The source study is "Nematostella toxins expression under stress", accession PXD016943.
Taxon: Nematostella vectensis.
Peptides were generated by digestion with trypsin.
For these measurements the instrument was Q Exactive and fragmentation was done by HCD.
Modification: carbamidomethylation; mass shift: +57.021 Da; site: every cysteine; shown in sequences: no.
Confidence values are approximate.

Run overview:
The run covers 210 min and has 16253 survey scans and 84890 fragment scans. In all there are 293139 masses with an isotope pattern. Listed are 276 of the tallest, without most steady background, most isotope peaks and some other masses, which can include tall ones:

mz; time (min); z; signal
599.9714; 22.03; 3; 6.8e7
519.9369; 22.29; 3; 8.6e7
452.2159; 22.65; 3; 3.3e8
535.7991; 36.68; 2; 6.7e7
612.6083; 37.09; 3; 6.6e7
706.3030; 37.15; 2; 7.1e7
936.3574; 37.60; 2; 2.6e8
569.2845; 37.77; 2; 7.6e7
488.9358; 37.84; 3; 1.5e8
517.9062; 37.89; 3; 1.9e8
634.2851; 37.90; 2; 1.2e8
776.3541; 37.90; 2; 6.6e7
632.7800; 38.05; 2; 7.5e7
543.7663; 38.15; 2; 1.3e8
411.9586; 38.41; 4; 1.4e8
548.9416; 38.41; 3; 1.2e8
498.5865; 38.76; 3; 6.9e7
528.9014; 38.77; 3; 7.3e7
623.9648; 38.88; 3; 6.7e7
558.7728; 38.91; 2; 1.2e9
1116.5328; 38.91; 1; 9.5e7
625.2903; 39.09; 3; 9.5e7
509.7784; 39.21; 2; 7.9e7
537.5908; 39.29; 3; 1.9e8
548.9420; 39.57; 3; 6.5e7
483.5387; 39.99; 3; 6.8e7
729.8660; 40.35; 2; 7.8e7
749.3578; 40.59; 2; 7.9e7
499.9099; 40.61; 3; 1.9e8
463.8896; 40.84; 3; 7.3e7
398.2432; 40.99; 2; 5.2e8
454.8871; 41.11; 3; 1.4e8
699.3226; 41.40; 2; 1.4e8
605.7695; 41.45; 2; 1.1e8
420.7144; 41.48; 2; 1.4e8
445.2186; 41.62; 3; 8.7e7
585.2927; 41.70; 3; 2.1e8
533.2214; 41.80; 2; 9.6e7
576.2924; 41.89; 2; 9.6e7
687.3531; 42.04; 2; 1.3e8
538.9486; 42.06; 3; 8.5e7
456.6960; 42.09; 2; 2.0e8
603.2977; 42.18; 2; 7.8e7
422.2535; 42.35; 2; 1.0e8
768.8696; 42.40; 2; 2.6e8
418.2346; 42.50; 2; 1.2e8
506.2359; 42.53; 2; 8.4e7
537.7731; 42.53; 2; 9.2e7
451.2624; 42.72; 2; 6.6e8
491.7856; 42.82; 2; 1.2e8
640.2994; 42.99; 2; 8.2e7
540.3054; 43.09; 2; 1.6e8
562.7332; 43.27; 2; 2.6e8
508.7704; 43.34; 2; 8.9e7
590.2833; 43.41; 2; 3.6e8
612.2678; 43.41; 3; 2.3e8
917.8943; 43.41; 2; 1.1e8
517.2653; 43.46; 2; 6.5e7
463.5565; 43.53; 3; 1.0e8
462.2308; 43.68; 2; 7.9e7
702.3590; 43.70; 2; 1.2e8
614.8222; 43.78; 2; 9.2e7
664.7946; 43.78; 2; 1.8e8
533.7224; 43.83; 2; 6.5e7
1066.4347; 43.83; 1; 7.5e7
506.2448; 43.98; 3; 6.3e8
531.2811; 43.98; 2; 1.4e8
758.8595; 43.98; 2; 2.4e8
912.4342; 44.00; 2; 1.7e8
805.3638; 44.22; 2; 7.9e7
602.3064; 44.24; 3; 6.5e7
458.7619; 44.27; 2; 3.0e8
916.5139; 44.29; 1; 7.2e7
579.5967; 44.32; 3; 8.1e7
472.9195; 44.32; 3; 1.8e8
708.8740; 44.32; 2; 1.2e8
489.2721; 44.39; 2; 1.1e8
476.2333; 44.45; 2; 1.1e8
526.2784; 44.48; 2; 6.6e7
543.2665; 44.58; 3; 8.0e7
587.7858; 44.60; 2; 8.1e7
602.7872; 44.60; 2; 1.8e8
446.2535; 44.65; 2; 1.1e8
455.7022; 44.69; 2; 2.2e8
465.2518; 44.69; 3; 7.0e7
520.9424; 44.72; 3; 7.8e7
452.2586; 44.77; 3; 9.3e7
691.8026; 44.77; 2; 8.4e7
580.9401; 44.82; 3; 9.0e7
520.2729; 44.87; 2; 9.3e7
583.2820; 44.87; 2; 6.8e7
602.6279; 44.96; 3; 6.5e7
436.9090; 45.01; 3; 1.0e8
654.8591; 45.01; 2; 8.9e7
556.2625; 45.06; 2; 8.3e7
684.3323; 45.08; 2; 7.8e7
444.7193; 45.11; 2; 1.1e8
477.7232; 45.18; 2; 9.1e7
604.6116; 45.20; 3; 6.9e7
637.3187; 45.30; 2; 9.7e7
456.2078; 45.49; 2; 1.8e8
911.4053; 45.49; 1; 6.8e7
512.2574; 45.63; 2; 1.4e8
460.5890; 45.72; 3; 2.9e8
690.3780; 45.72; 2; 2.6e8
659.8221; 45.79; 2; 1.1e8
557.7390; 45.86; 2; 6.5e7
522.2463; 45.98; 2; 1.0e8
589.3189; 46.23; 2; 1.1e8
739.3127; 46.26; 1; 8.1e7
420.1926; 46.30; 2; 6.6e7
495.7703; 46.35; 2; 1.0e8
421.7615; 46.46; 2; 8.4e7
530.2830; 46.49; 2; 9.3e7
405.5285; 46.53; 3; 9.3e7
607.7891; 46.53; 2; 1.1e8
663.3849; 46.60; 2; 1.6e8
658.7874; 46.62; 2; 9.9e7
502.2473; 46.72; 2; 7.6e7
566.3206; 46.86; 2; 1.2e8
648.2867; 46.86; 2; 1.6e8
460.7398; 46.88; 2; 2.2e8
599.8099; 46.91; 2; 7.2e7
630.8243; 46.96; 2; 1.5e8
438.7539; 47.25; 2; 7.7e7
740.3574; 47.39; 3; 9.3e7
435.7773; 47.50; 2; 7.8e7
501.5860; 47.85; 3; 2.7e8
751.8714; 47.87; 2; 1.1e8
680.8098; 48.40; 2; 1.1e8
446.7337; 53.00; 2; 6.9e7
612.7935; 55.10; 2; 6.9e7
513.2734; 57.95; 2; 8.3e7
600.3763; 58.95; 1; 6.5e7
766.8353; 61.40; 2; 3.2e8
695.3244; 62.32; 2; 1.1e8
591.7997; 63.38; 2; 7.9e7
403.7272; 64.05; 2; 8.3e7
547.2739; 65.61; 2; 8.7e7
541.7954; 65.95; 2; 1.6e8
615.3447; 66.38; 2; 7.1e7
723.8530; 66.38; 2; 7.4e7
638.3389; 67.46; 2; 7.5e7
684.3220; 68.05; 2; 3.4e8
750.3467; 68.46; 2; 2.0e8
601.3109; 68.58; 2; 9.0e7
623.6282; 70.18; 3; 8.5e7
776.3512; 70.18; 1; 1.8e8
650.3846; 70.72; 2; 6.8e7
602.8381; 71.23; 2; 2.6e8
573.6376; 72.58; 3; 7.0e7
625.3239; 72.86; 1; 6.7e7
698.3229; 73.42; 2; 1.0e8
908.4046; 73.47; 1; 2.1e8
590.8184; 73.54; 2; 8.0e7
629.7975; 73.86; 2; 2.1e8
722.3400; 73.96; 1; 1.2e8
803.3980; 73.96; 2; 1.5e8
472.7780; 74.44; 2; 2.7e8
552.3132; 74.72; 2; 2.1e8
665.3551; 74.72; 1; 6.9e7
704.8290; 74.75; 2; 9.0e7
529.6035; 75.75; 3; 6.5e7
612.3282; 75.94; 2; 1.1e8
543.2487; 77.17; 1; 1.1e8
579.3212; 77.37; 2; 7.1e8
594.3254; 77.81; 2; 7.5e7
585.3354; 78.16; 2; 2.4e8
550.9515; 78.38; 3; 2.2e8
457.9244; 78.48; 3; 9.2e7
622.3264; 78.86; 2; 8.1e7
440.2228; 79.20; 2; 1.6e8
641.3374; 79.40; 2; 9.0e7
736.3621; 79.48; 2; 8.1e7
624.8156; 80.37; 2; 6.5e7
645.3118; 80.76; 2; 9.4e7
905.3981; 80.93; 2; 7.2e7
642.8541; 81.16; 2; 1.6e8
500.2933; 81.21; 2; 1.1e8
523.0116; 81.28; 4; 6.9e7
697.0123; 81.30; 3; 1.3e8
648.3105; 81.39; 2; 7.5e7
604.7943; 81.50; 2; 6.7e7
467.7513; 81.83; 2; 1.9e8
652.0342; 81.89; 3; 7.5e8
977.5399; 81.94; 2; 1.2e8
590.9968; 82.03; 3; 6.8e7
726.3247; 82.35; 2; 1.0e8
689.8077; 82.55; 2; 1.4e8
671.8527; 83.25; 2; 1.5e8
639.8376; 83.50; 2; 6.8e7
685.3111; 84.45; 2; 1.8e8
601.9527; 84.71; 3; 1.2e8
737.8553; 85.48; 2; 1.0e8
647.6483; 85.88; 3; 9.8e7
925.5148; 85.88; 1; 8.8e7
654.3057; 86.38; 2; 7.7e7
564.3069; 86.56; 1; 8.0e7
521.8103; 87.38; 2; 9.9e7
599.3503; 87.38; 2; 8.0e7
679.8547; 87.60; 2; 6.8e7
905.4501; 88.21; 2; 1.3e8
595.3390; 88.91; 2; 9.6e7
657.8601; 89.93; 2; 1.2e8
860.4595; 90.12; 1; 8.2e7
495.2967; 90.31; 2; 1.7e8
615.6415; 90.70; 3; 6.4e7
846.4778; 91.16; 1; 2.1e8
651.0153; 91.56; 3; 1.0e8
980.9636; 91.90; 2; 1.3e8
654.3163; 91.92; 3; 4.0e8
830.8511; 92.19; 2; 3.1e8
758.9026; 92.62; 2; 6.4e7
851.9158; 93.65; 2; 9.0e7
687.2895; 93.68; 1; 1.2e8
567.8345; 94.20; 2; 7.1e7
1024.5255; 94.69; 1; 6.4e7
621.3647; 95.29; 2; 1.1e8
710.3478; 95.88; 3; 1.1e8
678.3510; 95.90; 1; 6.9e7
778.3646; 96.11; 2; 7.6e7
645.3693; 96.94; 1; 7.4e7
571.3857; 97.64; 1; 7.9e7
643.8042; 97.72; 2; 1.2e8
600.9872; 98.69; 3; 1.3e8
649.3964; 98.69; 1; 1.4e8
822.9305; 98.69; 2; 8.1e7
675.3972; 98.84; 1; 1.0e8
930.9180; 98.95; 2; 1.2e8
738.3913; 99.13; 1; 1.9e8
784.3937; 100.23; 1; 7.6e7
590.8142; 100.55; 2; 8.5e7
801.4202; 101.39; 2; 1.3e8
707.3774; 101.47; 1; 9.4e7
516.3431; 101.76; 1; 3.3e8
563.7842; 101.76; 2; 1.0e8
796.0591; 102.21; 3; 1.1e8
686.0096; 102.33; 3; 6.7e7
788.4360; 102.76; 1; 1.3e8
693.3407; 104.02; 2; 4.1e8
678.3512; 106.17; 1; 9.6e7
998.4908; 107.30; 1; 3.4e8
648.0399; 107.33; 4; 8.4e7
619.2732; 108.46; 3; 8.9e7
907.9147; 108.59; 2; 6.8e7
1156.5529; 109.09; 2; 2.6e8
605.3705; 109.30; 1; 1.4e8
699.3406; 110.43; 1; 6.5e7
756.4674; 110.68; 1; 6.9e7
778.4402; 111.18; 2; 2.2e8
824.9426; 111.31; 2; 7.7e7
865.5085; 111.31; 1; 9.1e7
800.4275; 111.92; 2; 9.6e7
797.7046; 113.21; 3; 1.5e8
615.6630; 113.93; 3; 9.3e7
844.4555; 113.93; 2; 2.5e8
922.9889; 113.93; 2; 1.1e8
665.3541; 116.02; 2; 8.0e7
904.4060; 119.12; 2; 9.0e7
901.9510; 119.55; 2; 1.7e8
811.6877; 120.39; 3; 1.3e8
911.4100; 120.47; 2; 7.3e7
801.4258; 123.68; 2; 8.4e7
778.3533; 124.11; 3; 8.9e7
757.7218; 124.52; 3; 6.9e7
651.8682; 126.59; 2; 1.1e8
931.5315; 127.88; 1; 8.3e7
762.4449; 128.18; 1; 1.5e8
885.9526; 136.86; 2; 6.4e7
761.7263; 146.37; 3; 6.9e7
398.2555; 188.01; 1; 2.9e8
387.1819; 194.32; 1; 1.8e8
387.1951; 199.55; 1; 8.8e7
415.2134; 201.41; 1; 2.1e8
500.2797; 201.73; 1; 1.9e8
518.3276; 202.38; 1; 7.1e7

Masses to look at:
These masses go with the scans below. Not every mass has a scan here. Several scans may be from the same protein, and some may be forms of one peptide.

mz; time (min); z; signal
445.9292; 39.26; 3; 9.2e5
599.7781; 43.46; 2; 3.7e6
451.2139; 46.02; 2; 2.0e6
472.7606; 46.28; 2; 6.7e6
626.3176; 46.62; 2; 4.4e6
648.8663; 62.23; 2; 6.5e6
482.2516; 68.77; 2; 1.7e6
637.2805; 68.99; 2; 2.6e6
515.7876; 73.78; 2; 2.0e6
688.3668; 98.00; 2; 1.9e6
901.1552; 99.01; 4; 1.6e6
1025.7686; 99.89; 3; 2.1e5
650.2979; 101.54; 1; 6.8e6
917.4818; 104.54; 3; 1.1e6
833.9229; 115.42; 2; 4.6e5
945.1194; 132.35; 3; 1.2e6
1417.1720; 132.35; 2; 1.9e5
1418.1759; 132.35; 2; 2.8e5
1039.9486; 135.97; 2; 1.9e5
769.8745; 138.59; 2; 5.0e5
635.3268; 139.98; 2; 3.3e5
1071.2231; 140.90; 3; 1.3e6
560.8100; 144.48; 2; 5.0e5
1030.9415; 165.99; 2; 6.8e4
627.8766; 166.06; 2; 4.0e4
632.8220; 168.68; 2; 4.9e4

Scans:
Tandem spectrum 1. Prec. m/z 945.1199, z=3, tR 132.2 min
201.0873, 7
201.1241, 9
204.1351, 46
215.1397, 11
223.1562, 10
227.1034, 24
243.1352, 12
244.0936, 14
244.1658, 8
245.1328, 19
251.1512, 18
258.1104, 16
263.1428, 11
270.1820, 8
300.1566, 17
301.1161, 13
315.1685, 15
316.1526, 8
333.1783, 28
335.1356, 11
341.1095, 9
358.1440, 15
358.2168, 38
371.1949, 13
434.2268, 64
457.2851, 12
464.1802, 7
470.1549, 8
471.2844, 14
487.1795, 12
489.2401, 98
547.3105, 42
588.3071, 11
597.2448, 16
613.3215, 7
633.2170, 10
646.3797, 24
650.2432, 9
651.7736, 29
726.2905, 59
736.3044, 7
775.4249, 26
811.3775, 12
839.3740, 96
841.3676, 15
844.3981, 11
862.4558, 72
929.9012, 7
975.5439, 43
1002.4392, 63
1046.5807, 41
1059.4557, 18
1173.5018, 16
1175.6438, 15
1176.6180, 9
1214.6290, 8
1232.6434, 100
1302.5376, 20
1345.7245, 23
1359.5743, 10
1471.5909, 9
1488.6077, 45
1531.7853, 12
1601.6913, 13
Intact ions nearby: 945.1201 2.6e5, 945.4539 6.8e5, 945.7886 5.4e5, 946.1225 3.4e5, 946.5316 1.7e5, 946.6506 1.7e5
Peak annotations: 201.0873 (internal AE) | 201.1241 (internal LS) | 204.1351 (y2) | 215.1397 (internal LT) | 223.1562 (a2) | 243.1352 (internal EI) | 244.0936 (internal NE) | 251.1512 (b2) | 258.1104 (internal GEA) | 300.1566 (internal GEI) | 301.1161 (internal GNE) | 315.1685 (y3-H2O) | 316.1526 (y3-NH3) | 333.1783 (y3) | 335.1356 (internal YGN) | 371.1949 (internal IGEA) | 434.2268 (y4) | 464.1802 (internal YGNE) | 547.3105 (y5) | 588.3071 (y11(2+)) | 597.2448 (b5) | 646.3797 (y6) | 651.7736 (b11(2+)) | 726.2905 (b6) | 736.3044 (b13-NH3(2+)) | 775.4249 (y7) | 811.3775 (a7) | 839.3740 (b7) | 862.4558 (y8) | 929.9012 (b17(2+)) | 975.5439 (y9) | 1002.4392 (b8) | 1046.5807 (y10) | 1059.4557 (b9) | 1173.5018 (b10) | 1214.6290 (y12-H2O) | 1232.6434 (y12) | 1302.5376 (b11) | 1345.7245 (y13) | 1359.5743 (b12) | 1471.5909 (b13-NH3) | 1488.6077 (b13) | 1531.7853 (y15) | 1601.6913 (b14)
Interpretation: HIDCAEIYGNEGEIGEALSEVLTEGK
Probability: 0.99

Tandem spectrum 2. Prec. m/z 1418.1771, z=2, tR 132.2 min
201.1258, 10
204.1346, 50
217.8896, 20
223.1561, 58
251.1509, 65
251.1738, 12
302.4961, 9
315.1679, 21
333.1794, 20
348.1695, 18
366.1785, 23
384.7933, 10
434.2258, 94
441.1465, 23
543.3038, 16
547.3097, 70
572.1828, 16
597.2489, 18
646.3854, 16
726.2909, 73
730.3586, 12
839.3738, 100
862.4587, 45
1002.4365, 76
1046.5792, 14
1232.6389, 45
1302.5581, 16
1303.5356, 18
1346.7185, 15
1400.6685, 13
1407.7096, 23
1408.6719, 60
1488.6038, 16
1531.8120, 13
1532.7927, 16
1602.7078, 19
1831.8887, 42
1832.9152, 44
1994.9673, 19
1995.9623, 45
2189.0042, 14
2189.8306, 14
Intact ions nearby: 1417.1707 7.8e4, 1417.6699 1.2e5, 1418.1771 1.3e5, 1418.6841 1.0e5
Peak annotations: 201.1258 (internal LS) | 204.1346 (y2) | 223.1561 (a2) | 251.1509 (b2) | 315.1679 (y3-H2O) | 333.1794 (y3) | 348.1695 (b3-H2O) | 366.1785 (b3) | 434.2258 (y4) | 547.3097 (y5) | 597.2489 (b5) | 646.3854 (y6) | 726.2909 (b6) | 839.3738 (b7) | 862.4587 (y8) | 1002.4365 (b8) | 1046.5792 (y10) | 1232.6389 (y12) | 1302.5581 (b11) | 1408.6719 (precursor-NH3(2+)) | 1488.6038 (b13) | 1531.8120 (y15) | 1831.8887 (y18) | 1994.9673 (y19) | 1995.9623 (y19+i)
Interpretation: HIDCAEIYGNEGEIGEALSEVLTEGK via the M+2 peak
Probability: 0.99

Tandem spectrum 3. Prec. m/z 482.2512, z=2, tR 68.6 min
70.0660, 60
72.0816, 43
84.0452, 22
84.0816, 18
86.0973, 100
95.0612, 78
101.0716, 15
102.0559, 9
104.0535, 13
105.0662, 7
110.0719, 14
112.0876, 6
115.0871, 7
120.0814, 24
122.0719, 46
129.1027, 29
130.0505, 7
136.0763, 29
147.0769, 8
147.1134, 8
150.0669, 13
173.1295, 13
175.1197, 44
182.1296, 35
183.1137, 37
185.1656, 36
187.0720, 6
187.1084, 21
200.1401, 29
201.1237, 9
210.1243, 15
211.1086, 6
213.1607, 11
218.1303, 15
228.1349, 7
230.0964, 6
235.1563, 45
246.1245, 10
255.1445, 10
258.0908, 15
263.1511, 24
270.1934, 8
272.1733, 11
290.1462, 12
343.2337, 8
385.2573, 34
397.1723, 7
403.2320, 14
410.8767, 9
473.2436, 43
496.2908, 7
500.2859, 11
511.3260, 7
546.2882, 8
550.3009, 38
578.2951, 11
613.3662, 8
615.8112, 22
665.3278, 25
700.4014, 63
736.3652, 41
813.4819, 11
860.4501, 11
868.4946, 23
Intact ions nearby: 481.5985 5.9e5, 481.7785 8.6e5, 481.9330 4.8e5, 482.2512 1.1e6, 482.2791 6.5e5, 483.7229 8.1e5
Peak annotations: 72.0816 (immonium V) | 84.0452 (immonium Q-NH3) | 86.0973 (immonium L/I) | 101.0716 (a1) | 112.0876 (immonium R-NH3) | 120.0814 (immonium F) | 175.1197 (y1) | 200.1401 (a2) | 210.1243 (b2-H2O) | 211.1086 (b2-NH3) | 228.1349 (b2) | 290.1462 (y2) | 397.1723 (b4-NH3) | 403.2320 (y3) | 473.2436 (precursor-H2O(2+)) | 550.3009 (y4) | 665.3278 (y5) | 736.3652 (y6)
Interpretation: QVADFIDR
Probability: 0.99

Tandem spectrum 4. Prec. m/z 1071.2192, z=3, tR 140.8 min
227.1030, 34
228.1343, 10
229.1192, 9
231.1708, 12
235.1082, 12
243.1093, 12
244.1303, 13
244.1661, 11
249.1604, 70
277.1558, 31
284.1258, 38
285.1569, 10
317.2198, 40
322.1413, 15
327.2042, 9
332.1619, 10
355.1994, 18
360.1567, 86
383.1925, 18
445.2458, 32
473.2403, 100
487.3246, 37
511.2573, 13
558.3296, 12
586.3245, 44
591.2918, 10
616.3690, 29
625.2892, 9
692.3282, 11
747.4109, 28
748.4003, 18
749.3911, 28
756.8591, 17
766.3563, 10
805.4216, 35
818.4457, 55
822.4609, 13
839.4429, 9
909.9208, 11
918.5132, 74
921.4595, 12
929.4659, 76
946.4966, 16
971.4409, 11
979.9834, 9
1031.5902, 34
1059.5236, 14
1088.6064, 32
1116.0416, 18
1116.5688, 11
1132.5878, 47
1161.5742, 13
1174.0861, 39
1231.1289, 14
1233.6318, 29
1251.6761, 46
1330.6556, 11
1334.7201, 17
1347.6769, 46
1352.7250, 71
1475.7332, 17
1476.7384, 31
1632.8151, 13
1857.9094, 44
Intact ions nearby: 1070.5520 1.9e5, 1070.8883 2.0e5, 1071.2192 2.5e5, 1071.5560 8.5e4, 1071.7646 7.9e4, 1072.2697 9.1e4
Peak annotations: 227.1030 (internal PE) | 228.1343 (internal VQ) | 243.1093 (internal QN) | 244.1661 (y5(2+)) | 284.1258 (internal PEG) | 285.1569 (internal GVQ) | 317.2198 (y3) | 322.1413 (internal GYT) | 383.1925 (internal PEGV) | 487.3246 (y5) | 616.3690 (y6) | 747.4109 (y7) | 748.4003 (b7) | 805.4216 (b8) | 818.4457 (y8) | 918.5132 (b9) | 929.4659 (y17(2+)) | 946.4966 (y9) | 979.9834 (y18(2+)) | 1031.5902 (b10) | 1088.6064 (b11) | 1132.5878 (y10) | 1233.6318 (y11) | 1251.6761 (b12) | 1330.6556 (y12-NH3) | 1334.7201 (b13-H2O) | 1347.6769 (y12) | 1352.7250 (b13) | 1475.7332 (y13) | 1476.7384 (y13+i) | 1857.9094 (y17)
Interpretation: LPHSIAEGIIGYTPEGVQNTWQAMEGLVAK via the M+2 peak
Probability: 0.95

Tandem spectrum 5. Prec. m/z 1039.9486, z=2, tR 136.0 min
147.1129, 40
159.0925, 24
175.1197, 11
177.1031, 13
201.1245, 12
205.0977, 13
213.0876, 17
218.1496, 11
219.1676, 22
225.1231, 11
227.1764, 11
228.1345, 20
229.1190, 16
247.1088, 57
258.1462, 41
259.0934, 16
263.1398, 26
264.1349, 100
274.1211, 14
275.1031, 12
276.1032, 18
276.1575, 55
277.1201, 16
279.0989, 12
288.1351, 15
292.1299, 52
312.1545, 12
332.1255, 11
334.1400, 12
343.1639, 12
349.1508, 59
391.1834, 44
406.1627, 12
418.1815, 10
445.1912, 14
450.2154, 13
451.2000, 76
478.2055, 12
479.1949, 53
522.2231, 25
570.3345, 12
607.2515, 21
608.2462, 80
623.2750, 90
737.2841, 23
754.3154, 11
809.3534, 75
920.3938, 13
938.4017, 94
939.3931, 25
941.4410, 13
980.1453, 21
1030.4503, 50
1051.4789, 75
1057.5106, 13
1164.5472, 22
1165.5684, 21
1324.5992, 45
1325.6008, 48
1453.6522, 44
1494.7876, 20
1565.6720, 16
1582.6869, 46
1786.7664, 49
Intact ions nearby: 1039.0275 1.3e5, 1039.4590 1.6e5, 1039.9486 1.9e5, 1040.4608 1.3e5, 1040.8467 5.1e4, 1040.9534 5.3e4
Peak annotations: 147.1129 (y1) | 159.0925 (immonium W) | 177.1031 (internal GF-CO) | 205.0977 (internal GF) | 227.1764 (internal II) | 258.1462 (y2-H2O) | 259.0934 (internal EE) | 264.1349 (a2) | 274.1211 (b2-H2O) | 275.1031 (b2-NH3) | 276.1575 (y2) | 277.1201 (internal FE) | 288.1351 (internal WT) | 292.1299 (b2) | 332.1255 (b3-NH3) | 334.1400 (internal GFE) | 349.1508 (b3) | 391.1834 (y3) | 406.1627 (internal FEE) | 478.2055 (b4-H2O) | 479.1949 (b4-NH3) | 522.2231 (y4) | 607.2515 (b5-H2O) | 608.2462 (b5-NH3) | 623.2750 (y5) | 737.2841 (b6-NH3) | 754.3154 (b6) | 809.3534 (y6) | 920.3938 (y7-H2O) | 938.4017 (y7) | 1030.4503 (precursor-H2O(2+)) | 1051.4789 (y8) | 1164.5472 (y9) | 1324.5992 (y10) | 1325.6008 (y10+i) | 1453.6522 (y11) | 1565.6720 (y12-NH3) | 1582.6869 (y12) | 1786.7664 (y14)
Interpretation: QYGFEECIIEWTMDEK via the M+1 peak
Probability: 0.90

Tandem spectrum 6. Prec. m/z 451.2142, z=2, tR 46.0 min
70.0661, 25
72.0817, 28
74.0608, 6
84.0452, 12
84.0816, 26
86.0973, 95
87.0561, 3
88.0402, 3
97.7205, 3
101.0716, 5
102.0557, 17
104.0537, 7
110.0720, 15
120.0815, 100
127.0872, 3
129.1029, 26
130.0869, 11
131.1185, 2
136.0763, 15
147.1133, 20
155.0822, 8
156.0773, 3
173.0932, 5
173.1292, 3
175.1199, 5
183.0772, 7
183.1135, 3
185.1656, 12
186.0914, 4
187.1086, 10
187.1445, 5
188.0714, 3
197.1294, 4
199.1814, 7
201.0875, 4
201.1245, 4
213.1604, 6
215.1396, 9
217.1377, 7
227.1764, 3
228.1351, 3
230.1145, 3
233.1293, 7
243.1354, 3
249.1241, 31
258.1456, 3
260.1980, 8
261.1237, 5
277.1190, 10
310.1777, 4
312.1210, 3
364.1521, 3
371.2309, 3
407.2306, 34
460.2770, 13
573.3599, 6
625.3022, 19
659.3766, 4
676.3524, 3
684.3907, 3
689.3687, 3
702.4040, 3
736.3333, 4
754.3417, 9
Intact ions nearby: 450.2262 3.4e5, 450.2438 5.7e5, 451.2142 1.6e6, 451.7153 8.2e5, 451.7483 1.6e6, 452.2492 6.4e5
Peak annotations: 70.0661 (immonium P) | 84.0452 (immonium E-H2O) | 84.0816 (immonium K-NH3) | 102.0557 (immonium E) | 104.0537 (immonium M) | 120.0815 (immonium F) | 129.1029 (y1-H2O) | 130.0869 (y1-NH3) | 136.0763 (immonium Y) | 147.1133 (y1) | 249.1241 (a2) | 261.1237 (y4-NH3(2+)) | 277.1190 (b2) | 310.1777 (y2) | 364.1521 (b3) | 407.2306 (y3) | 625.3022 (y5) | 736.3333 (y6-H2O) | 754.3417 (y6)
Interpretation: FESMPYK
Probability: 0.99

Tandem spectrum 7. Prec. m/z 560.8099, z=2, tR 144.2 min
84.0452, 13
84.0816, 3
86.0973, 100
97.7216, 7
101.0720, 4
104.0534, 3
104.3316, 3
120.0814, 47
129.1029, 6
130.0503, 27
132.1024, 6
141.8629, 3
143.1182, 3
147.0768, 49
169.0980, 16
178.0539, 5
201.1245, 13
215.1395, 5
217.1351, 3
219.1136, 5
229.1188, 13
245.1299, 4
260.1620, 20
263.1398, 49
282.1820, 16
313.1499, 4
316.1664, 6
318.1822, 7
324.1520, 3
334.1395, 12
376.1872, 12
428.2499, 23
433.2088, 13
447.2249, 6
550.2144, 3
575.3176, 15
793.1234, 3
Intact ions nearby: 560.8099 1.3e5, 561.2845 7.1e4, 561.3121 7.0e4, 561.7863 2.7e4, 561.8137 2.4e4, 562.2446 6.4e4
Peak annotations: 84.0452 (immonium Q-NH3) | 86.0973 (immonium L/I) | 101.0720 (immonium Q) | 120.0814 (immonium F) | 130.0503 (y1-NH3) | 147.0768 (y1) | 169.0980 (internal PA) | 201.1245 (a2) | 217.1351 (internal FP-CO) | 219.1136 (internal FA) | 229.1188 (b2) | 245.1299 (internal FP) | 260.1620 (y2) | 282.1820 (internal PAL) | 316.1664 (internal FPA) | 318.1822 (internal FAV) | 334.1395 (internal DFA) | 376.1872 (b3) | 428.2499 (y4) | 433.2088 (internal DFAV) | 447.2249 (b4) | 575.3176 (y5)
Interpretation: IDFAVFPALQ
Probability: 0.99

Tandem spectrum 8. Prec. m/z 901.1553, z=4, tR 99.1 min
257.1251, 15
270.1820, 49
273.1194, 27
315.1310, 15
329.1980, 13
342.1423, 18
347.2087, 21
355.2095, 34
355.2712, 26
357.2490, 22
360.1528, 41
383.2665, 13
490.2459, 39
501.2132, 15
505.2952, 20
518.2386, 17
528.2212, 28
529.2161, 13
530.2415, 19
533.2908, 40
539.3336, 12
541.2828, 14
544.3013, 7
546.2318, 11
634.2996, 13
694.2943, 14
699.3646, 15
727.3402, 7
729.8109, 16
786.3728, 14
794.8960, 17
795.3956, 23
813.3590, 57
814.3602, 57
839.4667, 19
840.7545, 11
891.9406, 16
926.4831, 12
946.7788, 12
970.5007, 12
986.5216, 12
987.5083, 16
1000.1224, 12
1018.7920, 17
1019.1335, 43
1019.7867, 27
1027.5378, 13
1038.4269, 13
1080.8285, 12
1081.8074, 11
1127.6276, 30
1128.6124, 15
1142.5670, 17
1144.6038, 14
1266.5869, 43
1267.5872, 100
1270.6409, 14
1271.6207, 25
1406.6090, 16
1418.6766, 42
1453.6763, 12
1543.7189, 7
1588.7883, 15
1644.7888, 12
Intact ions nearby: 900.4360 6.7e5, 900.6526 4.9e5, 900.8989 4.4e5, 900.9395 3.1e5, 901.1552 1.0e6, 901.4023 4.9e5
Peak annotations: 273.1194 (b3) | 342.1423 (b4-H2O) | 357.2490 (y3) | 360.1528 (b4) | 518.2386 (a5) | 528.2212 (b5-H2O) | 546.2318 (b5) | 840.7545 (y23(3+)) | 1018.7920 (y28(3+)) | 1019.1335 (y28(3+)+i) | 1080.8285 (y29(3+)) | 1144.6038 (y10)
Interpretation: TGNSWGCDSDGCGLGHGPQEHFVNCADITIIPK via the M+2 peak
Probability: 0.50
Runners-up: TGNSWGCDSDGCGLGHGPQ(+0.98)EHFVNCADITIIPK via the M+1 peak (0.05)
A deamidated peptide is hard to tell from a heavier isotope of the unmodified one.

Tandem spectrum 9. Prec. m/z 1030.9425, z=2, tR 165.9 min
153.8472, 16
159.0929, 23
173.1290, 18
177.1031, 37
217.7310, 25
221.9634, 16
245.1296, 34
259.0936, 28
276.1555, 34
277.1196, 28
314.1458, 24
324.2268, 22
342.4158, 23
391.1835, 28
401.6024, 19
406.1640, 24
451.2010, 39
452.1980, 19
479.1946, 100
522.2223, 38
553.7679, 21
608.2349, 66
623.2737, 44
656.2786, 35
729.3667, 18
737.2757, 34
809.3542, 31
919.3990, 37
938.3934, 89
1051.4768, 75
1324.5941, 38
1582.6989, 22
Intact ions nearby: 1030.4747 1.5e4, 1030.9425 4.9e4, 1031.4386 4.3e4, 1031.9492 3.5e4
Peak annotations: 159.0929 (immonium W) | 259.0936 (internal EE) | 276.1555 (y2) | 277.1196 (internal FE) | 391.1835 (y3) | 406.1640 (internal FEE) | 451.2010 (a4) | 479.1946 (b4) | 522.2223 (y4) | 608.2349 (b5) | 623.2737 (y5) | 737.2757 (b6) | 809.3542 (y6) | 938.3934 (y7) | 1051.4768 (y8) | 1324.5941 (y10) | 1582.6989 (y12)
Interpretation: (-17.03)-QYGFEECIIEWTMDEK
Probability: 0.99

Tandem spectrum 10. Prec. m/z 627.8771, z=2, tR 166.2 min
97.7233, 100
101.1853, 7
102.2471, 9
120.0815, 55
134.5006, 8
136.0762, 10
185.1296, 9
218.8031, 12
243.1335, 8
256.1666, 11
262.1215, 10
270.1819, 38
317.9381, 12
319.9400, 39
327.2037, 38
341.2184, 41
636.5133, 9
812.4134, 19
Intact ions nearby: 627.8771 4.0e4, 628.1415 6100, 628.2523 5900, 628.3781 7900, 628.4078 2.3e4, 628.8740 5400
Peak annotations: nothing assigned
Interpretation: no reliable match

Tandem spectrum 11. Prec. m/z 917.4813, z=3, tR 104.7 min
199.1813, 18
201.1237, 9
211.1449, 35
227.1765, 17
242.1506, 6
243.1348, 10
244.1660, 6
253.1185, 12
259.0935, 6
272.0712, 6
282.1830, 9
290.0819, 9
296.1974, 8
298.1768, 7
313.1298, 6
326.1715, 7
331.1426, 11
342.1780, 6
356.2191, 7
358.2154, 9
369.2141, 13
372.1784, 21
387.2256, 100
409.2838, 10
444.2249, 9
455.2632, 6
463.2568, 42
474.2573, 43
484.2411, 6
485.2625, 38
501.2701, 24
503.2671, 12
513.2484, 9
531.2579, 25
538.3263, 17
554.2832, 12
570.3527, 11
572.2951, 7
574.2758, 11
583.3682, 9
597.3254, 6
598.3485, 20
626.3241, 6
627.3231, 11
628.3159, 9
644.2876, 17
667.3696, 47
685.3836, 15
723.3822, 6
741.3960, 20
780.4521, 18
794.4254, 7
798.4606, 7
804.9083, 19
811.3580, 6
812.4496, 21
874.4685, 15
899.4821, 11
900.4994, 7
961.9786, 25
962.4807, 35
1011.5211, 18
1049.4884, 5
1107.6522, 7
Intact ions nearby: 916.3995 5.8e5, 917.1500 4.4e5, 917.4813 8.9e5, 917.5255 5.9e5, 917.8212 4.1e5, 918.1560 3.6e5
Peak annotations: 199.1813 (a2) | 227.1765 (b2) | 356.2191 (b3) | 484.2411 (y4-NH3) | 501.2701 (y4) | 597.3254 (b6-H2O) | 627.3231 (y10(2+)) | 874.4685 (y7) | 962.4807 (y16(2+)) | 1011.5211 (y8)
Interpretation: LLETASIVPACN(+0.98)QVELHPYLPQEK
Probability: 0.45
Runners-up: LLETASIVPACNQ(+0.98)VELHPYLPQEK (0.25); LLETASIVPACNQVELHPYLPQEK via the M+1 peak (0.15)

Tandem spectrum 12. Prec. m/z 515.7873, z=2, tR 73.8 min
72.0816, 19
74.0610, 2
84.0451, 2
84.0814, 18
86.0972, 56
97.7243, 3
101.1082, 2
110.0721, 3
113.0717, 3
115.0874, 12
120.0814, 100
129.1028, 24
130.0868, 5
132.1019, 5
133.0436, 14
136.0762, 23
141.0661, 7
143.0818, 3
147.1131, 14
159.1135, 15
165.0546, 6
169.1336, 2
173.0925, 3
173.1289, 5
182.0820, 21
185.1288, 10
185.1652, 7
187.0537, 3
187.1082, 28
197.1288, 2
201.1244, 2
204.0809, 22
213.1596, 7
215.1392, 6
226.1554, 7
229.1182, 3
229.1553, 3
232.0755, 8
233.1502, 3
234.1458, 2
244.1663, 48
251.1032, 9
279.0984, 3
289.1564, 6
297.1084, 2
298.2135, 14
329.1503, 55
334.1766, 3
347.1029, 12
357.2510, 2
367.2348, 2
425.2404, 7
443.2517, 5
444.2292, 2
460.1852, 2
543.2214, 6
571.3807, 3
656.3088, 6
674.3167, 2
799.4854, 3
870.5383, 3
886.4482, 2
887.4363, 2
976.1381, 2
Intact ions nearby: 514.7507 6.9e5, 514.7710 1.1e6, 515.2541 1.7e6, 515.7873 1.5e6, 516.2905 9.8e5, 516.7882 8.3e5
Peak annotations: 74.0610 (immonium T) | 84.0814 (immonium K-NH3) | 86.0972 (immonium L/I) | 101.1082 (immonium K) | 129.1028 (y1-H2O) | 130.0868 (y1-NH3) | 133.0436 (a1) | 147.1131 (y1) | 204.0809 (a2) | 226.1554 (y2-H2O) | 232.0755 (b2) | 244.1663 (y2) | 347.1029 (b3) | 357.2510 (y3) | 443.2517 (internal DITI) | 460.1852 (b4) | 543.2214 (b5-H2O) | 571.3807 (y5) | 656.3088 (b6-H2O) | 674.3167 (b6) | 799.4854 (y7) | 870.5383 (y8)
Interpretation: CADITIIPK
Probability: 0.99

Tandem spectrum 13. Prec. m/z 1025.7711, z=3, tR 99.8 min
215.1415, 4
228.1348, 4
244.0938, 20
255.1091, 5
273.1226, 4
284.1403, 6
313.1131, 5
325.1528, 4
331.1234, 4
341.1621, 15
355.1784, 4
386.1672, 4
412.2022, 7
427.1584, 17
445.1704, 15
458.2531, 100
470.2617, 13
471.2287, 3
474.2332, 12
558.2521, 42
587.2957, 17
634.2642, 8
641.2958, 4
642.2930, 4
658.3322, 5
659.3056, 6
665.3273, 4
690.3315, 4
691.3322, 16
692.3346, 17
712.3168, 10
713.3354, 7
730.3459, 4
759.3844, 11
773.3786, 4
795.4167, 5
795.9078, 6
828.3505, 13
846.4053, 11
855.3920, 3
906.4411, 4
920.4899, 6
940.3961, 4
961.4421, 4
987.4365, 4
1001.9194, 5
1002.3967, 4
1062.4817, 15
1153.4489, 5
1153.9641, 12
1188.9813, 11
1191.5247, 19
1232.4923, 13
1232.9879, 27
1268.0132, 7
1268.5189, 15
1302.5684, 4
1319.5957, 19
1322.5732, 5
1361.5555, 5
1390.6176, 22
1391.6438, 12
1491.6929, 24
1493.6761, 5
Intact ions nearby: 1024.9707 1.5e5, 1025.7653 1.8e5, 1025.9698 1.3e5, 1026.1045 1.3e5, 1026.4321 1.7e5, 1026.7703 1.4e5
Peak annotations: 273.1226 (y2-NH3) | 386.1672 (y6(2+)) | 474.2332 (y4) | 634.2642 (y5) | 828.3505 (y7) | 1001.9194 (y16(2+)) | 1153.4489 (y19(2+)) | 1188.9813 (y20(2+)) | 1232.4923 (y21(2+)) | 1232.9879 (y21(2+)+i) | 1268.0132 (y22(2+)) | 1268.5189 (y11-H2O)
Interpretation: SIGPWASAGMDNWCQQNCALGHCPSDR
Probability: 0.90

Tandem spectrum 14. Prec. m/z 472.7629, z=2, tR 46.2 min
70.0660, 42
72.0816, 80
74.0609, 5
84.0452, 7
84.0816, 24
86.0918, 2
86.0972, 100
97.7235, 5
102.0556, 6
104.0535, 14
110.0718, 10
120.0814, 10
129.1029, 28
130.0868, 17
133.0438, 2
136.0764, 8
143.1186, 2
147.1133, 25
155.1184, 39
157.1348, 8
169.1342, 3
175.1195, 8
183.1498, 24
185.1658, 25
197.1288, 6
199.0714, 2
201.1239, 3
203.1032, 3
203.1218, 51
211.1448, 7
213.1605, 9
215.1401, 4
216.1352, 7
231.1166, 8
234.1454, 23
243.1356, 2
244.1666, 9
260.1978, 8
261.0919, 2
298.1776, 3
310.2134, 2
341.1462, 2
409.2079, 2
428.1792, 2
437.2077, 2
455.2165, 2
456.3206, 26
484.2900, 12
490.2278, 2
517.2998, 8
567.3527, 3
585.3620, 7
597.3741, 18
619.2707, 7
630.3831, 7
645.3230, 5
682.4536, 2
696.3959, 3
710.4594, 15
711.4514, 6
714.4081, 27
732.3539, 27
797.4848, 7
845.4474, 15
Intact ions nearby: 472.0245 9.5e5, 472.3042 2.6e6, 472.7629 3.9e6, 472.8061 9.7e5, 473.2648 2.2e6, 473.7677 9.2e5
Peak annotations: 70.0660 (immonium P) | 72.0816 (immonium V) | 84.0452 (immonium E-H2O) | 84.0816 (immonium K-NH3) | 86.0972 (immonium L/I) | 102.0556 (immonium E) | 104.0535 (immonium M) | 129.1029 (y1-H2O) | 130.0868 (y1-NH3) | 147.1133 (y1) | 169.1342 (internal PV-CO) | 185.1658 (internal VI-CO) | 197.1288 (internal PV) | 203.1218 (a2) | 213.1605 (internal VI) | 231.1166 (b2) | 260.1978 (y2) | 261.0919 (internal ME) | 310.2134 (internal PVI) | 455.2165 (internal EEPV) | 456.3206 (y4) | 567.3527 (y5-H2O) | 585.3620 (y5) | 696.3959 (y6-H2O) | 714.4081 (y6) | 845.4474 (y7)
Interpretation: VMEEPVIK
Probability: 0.99

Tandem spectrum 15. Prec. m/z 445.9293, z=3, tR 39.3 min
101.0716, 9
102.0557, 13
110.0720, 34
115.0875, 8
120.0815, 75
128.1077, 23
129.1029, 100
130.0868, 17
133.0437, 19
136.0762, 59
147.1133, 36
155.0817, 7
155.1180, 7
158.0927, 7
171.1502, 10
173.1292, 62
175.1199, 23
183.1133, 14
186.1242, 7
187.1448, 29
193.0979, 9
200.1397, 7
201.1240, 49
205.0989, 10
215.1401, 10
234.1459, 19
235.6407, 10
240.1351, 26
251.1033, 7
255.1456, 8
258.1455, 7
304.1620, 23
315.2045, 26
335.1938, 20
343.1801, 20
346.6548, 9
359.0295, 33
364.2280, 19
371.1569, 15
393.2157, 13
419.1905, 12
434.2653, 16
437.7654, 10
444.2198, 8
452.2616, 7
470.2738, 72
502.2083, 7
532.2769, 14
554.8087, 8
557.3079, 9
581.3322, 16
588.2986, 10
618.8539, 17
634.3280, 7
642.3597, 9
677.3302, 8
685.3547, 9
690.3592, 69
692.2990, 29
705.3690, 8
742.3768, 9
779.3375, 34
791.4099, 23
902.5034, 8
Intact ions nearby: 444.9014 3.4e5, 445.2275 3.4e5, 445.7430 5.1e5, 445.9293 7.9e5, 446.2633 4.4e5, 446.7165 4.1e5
Peak annotations: 102.0557 (immonium E) | 120.0815 (immonium F) | 129.1029 (y1-H2O) | 130.0868 (y1-NH3) | 147.1133 (y1) | 234.1459 (y2) | 335.1938 (y3) | 434.2653 (y4) | 554.8087 (y9(2+)) | 581.3322 (y5) | 618.8539 (y10(2+)) | 642.3597 (b5)
Interpretation: VKREELFVTSK
Probability: 0.99

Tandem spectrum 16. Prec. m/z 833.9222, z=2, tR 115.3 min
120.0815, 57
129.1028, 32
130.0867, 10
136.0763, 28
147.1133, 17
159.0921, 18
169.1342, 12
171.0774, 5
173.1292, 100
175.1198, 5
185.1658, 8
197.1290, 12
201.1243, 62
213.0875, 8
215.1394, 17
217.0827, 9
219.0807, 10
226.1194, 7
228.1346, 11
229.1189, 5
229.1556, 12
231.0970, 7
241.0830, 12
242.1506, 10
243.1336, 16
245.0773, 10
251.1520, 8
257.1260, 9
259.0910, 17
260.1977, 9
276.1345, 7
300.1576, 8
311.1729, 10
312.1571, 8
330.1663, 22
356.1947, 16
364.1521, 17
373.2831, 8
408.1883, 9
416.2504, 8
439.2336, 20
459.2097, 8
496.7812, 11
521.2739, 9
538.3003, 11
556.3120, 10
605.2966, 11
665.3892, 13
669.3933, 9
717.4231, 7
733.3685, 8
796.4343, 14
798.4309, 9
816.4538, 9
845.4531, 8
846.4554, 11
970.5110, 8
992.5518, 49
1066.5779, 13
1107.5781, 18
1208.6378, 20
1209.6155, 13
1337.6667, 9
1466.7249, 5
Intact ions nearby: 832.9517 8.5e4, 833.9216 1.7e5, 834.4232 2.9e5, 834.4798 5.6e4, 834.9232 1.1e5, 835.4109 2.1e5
Peak annotations: 129.1028 (y1-H2O) | 130.0867 (y1-NH3) | 136.0763 (immonium Y) | 147.1133 (y1) | 169.1342 (internal PV-CO) | 173.1292 (a2) | 197.1290 (internal PV) | 201.1243 (b2) | 213.0875 (internal DP) | 215.1394 (internal LE-CO) | 217.0827 (internal TD) | 231.0970 (internal ET) | 241.0830 (internal EE-H2O) | 243.1336 (internal LE) | 259.0910 (internal EE) | 260.1977 (y2) | 312.1571 (b3-H2O) | 330.1663 (b3) | 373.2831 (y3) | 459.2097 (b4) | 496.7812 (y8(2+)) | 665.3892 (y5) | 796.4343 (y6) | 992.5518 (y8) | 1107.5781 (y9) | 1208.6378 (y10) | 1337.6667 (y11) | 1466.7249 (y12)
Interpretation: SLEETDPVMYEILK
Probability: 0.99

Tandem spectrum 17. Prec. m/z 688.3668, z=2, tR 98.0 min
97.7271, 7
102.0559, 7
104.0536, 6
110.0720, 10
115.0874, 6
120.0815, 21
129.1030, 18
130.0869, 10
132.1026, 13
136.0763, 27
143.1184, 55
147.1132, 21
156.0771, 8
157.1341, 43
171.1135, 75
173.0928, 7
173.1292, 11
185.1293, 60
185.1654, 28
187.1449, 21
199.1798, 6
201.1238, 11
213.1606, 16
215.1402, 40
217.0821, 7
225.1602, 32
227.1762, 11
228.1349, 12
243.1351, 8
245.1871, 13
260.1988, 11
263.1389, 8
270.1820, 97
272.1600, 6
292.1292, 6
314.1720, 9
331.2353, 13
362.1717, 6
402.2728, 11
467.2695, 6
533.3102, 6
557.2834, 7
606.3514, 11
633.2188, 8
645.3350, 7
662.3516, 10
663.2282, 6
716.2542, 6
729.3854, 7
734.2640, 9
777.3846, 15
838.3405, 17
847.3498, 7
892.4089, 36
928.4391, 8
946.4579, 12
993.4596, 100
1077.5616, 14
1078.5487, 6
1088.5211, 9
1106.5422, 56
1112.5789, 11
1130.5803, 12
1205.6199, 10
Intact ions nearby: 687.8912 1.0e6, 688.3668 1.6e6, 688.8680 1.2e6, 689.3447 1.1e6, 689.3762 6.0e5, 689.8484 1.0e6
Peak annotations: 102.0559 (immonium E) | 104.0536 (immonium M) | 129.1030 (y1-H2O) | 130.0869 (y1-NH3) | 143.1184 (a2) | 147.1132 (y1) | 157.1341 (internal AI-CO) | 171.1135 (b2) | 185.1293 (internal AI) | 185.1654 (internal LV-CO) | 187.1449 (internal LT-CO) | 213.1606 (internal LV) | 215.1402 (internal LT) | 217.0821 (internal TD) | 260.1988 (y2) | 270.1820 (b3) | 331.2353 (y3) | 402.2728 (y4) | 533.3102 (y5) | 645.3350 (y6-NH3) | 662.3516 (y6) | 777.3846 (y7) | 892.4089 (y8) | 993.4596 (y9) | 1106.5422 (y10) | 1205.6199 (y11)
Interpretation: GLVLTDDEMAAIK
Probability: 0.99

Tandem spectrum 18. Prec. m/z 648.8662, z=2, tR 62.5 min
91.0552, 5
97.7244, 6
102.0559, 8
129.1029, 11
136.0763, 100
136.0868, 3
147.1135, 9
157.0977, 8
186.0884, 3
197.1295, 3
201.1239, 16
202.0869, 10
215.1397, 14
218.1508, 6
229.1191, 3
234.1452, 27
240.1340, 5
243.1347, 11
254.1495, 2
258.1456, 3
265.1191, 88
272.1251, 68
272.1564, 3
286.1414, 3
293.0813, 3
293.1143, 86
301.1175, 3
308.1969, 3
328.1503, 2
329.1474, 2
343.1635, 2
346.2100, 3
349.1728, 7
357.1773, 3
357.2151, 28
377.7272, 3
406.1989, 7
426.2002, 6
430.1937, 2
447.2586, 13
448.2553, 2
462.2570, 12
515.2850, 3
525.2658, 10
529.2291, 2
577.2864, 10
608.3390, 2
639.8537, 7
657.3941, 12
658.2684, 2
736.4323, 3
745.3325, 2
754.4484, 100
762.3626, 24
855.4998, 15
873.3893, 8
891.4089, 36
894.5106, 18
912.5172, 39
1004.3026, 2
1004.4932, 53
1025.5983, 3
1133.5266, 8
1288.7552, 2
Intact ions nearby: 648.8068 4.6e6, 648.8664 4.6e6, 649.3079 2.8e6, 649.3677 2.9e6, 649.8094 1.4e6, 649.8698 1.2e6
Peak annotations: 129.1029 (a2) | 147.1135 (y1) | 157.0977 (b2) | 201.1239 (y2-NH3) | 218.1508 (y2) | 272.1251 (b3) | 286.1414 (internal GDI) | 308.1969 (internal PPI) | 343.1635 (internal GDIG) | 346.2100 (y3) | 377.7272 (y7(2+)) | 447.2586 (y4) | 525.2658 (b6-H2O) | 608.3390 (internal PPITQA) | 639.8537 (precursor-H2O(2+)) | 657.3941 (y6) | 736.4323 (y7-H2O) | 754.4484 (y7) | 855.4998 (y8) | 894.5106 (y9-H2O) | 912.5172 (y9) | 1025.5983 (y10)
Interpretation: VGDIGTPPITQAK
Probability: 0.99

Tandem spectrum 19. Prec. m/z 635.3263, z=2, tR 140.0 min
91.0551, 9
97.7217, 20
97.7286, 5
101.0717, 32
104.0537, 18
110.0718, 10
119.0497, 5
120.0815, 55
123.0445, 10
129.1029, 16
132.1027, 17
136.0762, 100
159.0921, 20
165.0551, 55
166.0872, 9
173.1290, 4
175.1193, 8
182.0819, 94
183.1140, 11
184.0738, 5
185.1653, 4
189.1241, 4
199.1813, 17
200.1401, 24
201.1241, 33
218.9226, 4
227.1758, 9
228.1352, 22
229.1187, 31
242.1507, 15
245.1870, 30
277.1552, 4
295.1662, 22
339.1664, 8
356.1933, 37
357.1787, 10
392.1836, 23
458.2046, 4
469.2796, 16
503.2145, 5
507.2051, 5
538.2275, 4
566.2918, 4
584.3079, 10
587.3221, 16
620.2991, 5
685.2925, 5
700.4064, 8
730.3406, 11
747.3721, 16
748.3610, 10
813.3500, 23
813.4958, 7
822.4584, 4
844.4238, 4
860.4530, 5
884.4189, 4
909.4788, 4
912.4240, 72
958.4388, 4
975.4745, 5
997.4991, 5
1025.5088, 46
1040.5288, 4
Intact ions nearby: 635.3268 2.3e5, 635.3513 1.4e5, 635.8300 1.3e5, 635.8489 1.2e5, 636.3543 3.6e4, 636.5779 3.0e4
Peak annotations: 101.0717 (immonium Q) | 136.0762 (immonium Y) | 182.0819 (y1) | 200.1401 (a2) | 228.1352 (b2) | 277.1552 (y2-H2O) | 295.1662 (y2) | 339.1664 (b3-NH3) | 356.1933 (b3) | 357.1787 (internal QLD) | 392.1836 (y3-H2O) | 469.2796 (b4) | 566.2918 (b5-H2O) | 584.3079 (b5) | 730.3406 (b6-NH3) | 747.3721 (b6) | 860.4530 (b7) | 975.4745 (b8)
Interpretation: NLQLDYLDLY
Probability: 0.99

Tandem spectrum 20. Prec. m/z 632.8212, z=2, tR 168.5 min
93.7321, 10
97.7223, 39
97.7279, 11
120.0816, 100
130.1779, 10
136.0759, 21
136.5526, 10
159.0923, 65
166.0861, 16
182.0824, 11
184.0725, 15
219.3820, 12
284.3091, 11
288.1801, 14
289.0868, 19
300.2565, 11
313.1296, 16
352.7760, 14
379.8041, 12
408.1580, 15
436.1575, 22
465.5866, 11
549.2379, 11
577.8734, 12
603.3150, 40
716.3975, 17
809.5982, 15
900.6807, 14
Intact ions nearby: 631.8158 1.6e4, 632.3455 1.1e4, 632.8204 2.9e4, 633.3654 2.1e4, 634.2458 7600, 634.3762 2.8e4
Peak annotations: 120.0816 (immonium F) | 289.0868 (b2) | 408.1580 (a3) | 436.1575 (b3) | 549.2379 (b4) | 603.3150 (y5) | 716.3975 (y6)
Interpretation: (+42.01)-MDFLLAEIDR
Probability: 0.90

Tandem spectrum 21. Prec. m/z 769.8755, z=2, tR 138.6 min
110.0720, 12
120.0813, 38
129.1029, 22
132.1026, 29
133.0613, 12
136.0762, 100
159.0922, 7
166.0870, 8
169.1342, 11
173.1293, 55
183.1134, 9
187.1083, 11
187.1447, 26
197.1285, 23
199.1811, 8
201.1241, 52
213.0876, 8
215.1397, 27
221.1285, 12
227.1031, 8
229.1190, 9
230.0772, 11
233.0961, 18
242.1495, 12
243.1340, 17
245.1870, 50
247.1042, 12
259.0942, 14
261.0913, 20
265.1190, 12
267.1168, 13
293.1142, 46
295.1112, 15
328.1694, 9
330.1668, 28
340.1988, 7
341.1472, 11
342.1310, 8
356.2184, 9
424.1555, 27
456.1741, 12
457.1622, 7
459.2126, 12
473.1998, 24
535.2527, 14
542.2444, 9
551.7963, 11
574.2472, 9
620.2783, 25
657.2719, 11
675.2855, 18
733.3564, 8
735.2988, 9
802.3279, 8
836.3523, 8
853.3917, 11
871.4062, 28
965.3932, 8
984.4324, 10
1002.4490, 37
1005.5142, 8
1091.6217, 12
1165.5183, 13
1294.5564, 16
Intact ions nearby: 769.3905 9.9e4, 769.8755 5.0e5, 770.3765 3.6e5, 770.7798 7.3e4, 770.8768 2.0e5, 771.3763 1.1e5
Compared with scan 16, this peptide measures about 128.09 Da lighter. The peaks in common include scan 16's b2, b3 and b4. Moved by the same mass: scan 16's y2 to 132.1026 (y1 here), y3 to 245.1870 (y2 here).
Peak annotations: 132.1026 (y1) | 136.0762 (immonium Y) | 169.1342 (internal PV-CO) | 173.1293 (a2) | 183.1134 (b2-H2O) | 197.1285 (internal PV) | 201.1241 (b2) | 213.0876 (internal DP) | 215.1397 (internal LE-CO) | 243.1340 (internal LE) | 245.1870 (y2) | 259.0942 (internal EE) | 265.1190 (internal YE-CO) | 267.1168 (internal MY-CO) | 293.1142 (internal YE) | 295.1112 (internal MY) | 328.1694 (internal PVM) | 330.1668 (b3) | 356.2184 (y3-H2O) | 424.1555 (internal MYE) | 459.2126 (b4) | 542.2444 (b5-H2O) | 620.2783 (internal PVMYE) | 657.2719 (b6-H2O) | 675.2855 (b6) | 853.3917 (b8-H2O) | 871.4062 (b8) | 984.4324 (b9-H2O) | 1002.4490 (b9) | 1165.5183 (b10) | 1294.5564 (b11)
Interpretation: SLEETDPVMYEIL
Probability: 0.99

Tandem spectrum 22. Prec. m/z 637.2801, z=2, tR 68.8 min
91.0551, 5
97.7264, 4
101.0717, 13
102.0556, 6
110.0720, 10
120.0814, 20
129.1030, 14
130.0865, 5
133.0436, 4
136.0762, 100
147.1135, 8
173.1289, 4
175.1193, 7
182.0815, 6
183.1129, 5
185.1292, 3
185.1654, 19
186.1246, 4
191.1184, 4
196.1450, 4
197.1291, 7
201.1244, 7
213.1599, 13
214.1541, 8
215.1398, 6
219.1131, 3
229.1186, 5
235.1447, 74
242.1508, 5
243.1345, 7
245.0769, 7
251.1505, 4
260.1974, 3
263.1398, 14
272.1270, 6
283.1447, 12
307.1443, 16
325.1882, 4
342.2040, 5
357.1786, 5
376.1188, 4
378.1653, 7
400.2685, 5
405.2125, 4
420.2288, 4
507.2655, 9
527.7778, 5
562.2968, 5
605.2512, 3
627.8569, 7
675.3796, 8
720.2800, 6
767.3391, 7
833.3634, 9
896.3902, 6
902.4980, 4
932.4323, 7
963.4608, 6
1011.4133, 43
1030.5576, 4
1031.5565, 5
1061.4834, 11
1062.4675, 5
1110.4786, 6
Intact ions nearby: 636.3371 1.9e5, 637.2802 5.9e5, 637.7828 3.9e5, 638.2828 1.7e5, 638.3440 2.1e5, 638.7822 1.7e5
Peak annotations: 102.0556 (immonium E) | 129.1030 (y1-H2O) | 130.0865 (y1-NH3) | 133.0436 (immonium C(cam)) | 136.0762 (immonium Y) | 147.1135 (y1) | 173.1289 (internal SL-CO) | 183.1129 (internal SL-H2O) | 201.1244 (internal SL) | 235.1447 (a2) | 245.0769 (internal DE) | 263.1398 (b2) | 307.1443 (y2) | 376.1188 (internal DEM) | 378.1653 (b3) | 420.2288 (y3) | 507.2655 (y4) | 767.3391 (y6) | 896.3902 (y7) | 1011.4133 (y8) | 1110.4786 (y9)
Interpretation: YVDEMESLCK
Probability: 0.99

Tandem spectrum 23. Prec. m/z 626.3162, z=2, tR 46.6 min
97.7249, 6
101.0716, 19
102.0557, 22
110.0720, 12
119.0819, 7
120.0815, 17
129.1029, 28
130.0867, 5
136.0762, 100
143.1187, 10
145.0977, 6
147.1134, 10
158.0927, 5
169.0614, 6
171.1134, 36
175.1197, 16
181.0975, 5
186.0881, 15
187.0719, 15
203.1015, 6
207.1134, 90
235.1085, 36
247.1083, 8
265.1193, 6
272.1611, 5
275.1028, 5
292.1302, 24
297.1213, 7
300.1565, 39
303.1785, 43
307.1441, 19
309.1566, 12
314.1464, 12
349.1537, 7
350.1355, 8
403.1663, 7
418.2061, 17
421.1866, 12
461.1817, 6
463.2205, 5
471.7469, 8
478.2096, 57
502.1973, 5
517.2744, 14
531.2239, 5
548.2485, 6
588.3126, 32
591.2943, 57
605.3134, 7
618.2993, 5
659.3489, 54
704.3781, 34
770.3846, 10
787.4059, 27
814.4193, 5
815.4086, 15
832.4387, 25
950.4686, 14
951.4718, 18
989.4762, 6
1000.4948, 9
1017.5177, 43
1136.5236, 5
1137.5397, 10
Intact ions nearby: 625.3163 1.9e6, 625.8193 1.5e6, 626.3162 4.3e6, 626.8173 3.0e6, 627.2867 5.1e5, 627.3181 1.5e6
Peak annotations: 101.0716 (immonium Q) | 129.1029 (y1-H2O) | 130.0867 (y1-NH3) | 136.0762 (immonium Y) | 143.1187 (internal LG-CO) | 147.1134 (y1) | 158.0927 (internal GQ-CO) | 171.1134 (internal LG) | 186.0881 (internal GQ) | 207.1134 (a2) | 235.1085 (b2) | 292.1302 (b3) | 307.1441 (y2) | 314.1464 (internal GQQ) | 349.1537 (internal YGQ) | 403.1663 (b4-NH3) | 421.1866 (y3) | 461.1817 (y4-NH3) | 478.2096 (y4) | 531.2239 (b5-NH3) | 548.2485 (b5) | 591.2943 (y5) | 704.3781 (y6) | 814.4193 (b8-NH3) | 815.4086 (y7-NH3) | 832.4387 (y7) | 1000.4948 (y9-NH3) | 1017.5177 (y9)
Interpretation: AYGQQILGNCK
Probability: 0.99

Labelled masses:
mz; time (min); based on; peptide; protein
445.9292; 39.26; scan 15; VKREELFVTSK; NADP-dependent oxidoreductase domain-containing protein (A7SIT3)
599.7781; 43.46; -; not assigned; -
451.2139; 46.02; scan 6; FESMPYK; Serine hydroxymethyltransferase (A7SS63)
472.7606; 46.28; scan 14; VMEEPVIK; NADP-dependent oxidoreductase domain-containing protein (A7SIT3)
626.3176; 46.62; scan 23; AYGQQILGNCK; Serine hydroxymethyltransferase (A7SS63)
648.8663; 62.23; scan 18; VGDIGTPPITQAK; Chitin-binding type-4 domain-containing protein (A7S605)
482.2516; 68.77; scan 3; QVADFIDR; Serine hydroxymethyltransferase (A7SS63)
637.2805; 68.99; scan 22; YVDEMESLCK; Serine hydroxymethyltransferase (A7SS63)
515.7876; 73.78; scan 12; CADITIIPK; Chitin-binding type-4 domain-containing protein (A7S605)
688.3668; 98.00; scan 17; GLVLTDDEMAAIK; NADP-dependent oxidoreductase domain-containing protein (A7SIT3)
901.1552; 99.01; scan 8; TGNSWGCDSDGCGLGHGPQEHFVNCADITIIPK via the M+2 peak (uncertain); Chitin-binding type-4 domain-containing protein (A7S605), if the peptide is right
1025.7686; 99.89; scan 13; SIGPWASAGMDNWCQQNCALGHCPSDR; Chitin-binding type-4 domain-containing protein (A7S605)
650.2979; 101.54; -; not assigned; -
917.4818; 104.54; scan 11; LLETASIVPACN(+0.98)QVELHPYLPQEK (modification uncertain); NADP-dependent oxidoreductase domain-containing protein (A7SIT3)
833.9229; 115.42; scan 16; SLEETDPVMYEILK; Serine hydroxymethyltransferase (A7SS63)
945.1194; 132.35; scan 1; HIDCAEIYGNEGEIGEALSEVLTEGK; NADP-dependent oxidoreductase domain-containing protein (A7SIT3)
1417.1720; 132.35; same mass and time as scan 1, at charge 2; HIDCAEIYGNEGEIGEALSEVLTEGK; NADP-dependent oxidoreductase domain-containing protein (A7SIT3)
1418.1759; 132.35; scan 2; HIDCAEIYGNEGEIGEALSEVLTEGK via the M+2 peak; NADP-dependent oxidoreductase domain-containing protein (A7SIT3)
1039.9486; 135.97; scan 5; QYGFEECIIEWTMDEK via the M+1 peak; Chitin-binding type-4 domain-containing protein (A7S605)
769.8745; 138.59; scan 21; SLEETDPVMYEIL; Serine hydroxymethyltransferase (A7SS63)
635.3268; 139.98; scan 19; NLQLDYLDLY; NADP-dependent oxidoreductase domain-containing protein (A7SIT3)
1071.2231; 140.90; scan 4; LPHSIAEGIIGYTPEGVQNTWQAMEGLVAK via the M+2 peak; NADP-dependent oxidoreductase domain-containing protein (A7SIT3)
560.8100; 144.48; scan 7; IDFAVFPALQ; Serine hydroxymethyltransferase (A7SS63)
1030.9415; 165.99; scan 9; (-17.03)-QYGFEECIIEWTMDEK; Chitin-binding type-4 domain-containing protein (A7S605)
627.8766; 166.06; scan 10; not assigned; -
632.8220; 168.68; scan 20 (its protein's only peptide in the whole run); (+42.01)-MDFLLAEIDR; Pre-mRNA-splicing factor 18 (A7RX18) (rests on one peptide)

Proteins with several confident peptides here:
- Scans 1, 2, 4, 11, 14, 15, 17 and 19: 7 peptides of NADP-dependent oxidoreductase domain-containing protein (NEMVEDRAFT_v1g190239, A7SIT3). These scans cover residues 45-81, 102-111, 125-154, 173-196, 232-239 and 282-294 of its 323 residues.
- Scans 3, 6, 7, 16, 21, 22 and 23: 7 peptides of Serine hydroxymethyltransferase (NEMVEDRAFT_v1g129467, A7SS63). These scans cover residues 15-28, 78-87, 157-163, 281-290, 315-325 and 409-416 of its 470 residues.
- Scans 5, 9, 12, 13 and 18: 4 peptides of Chitin-binding type-4 domain-containing protein (NEMVEDRAFT_v1g207332, A7S605). These scans cover residues 43-58, 110-122, 192-200 and 236-262 of its 266 residues. Scan 8 may belong here too.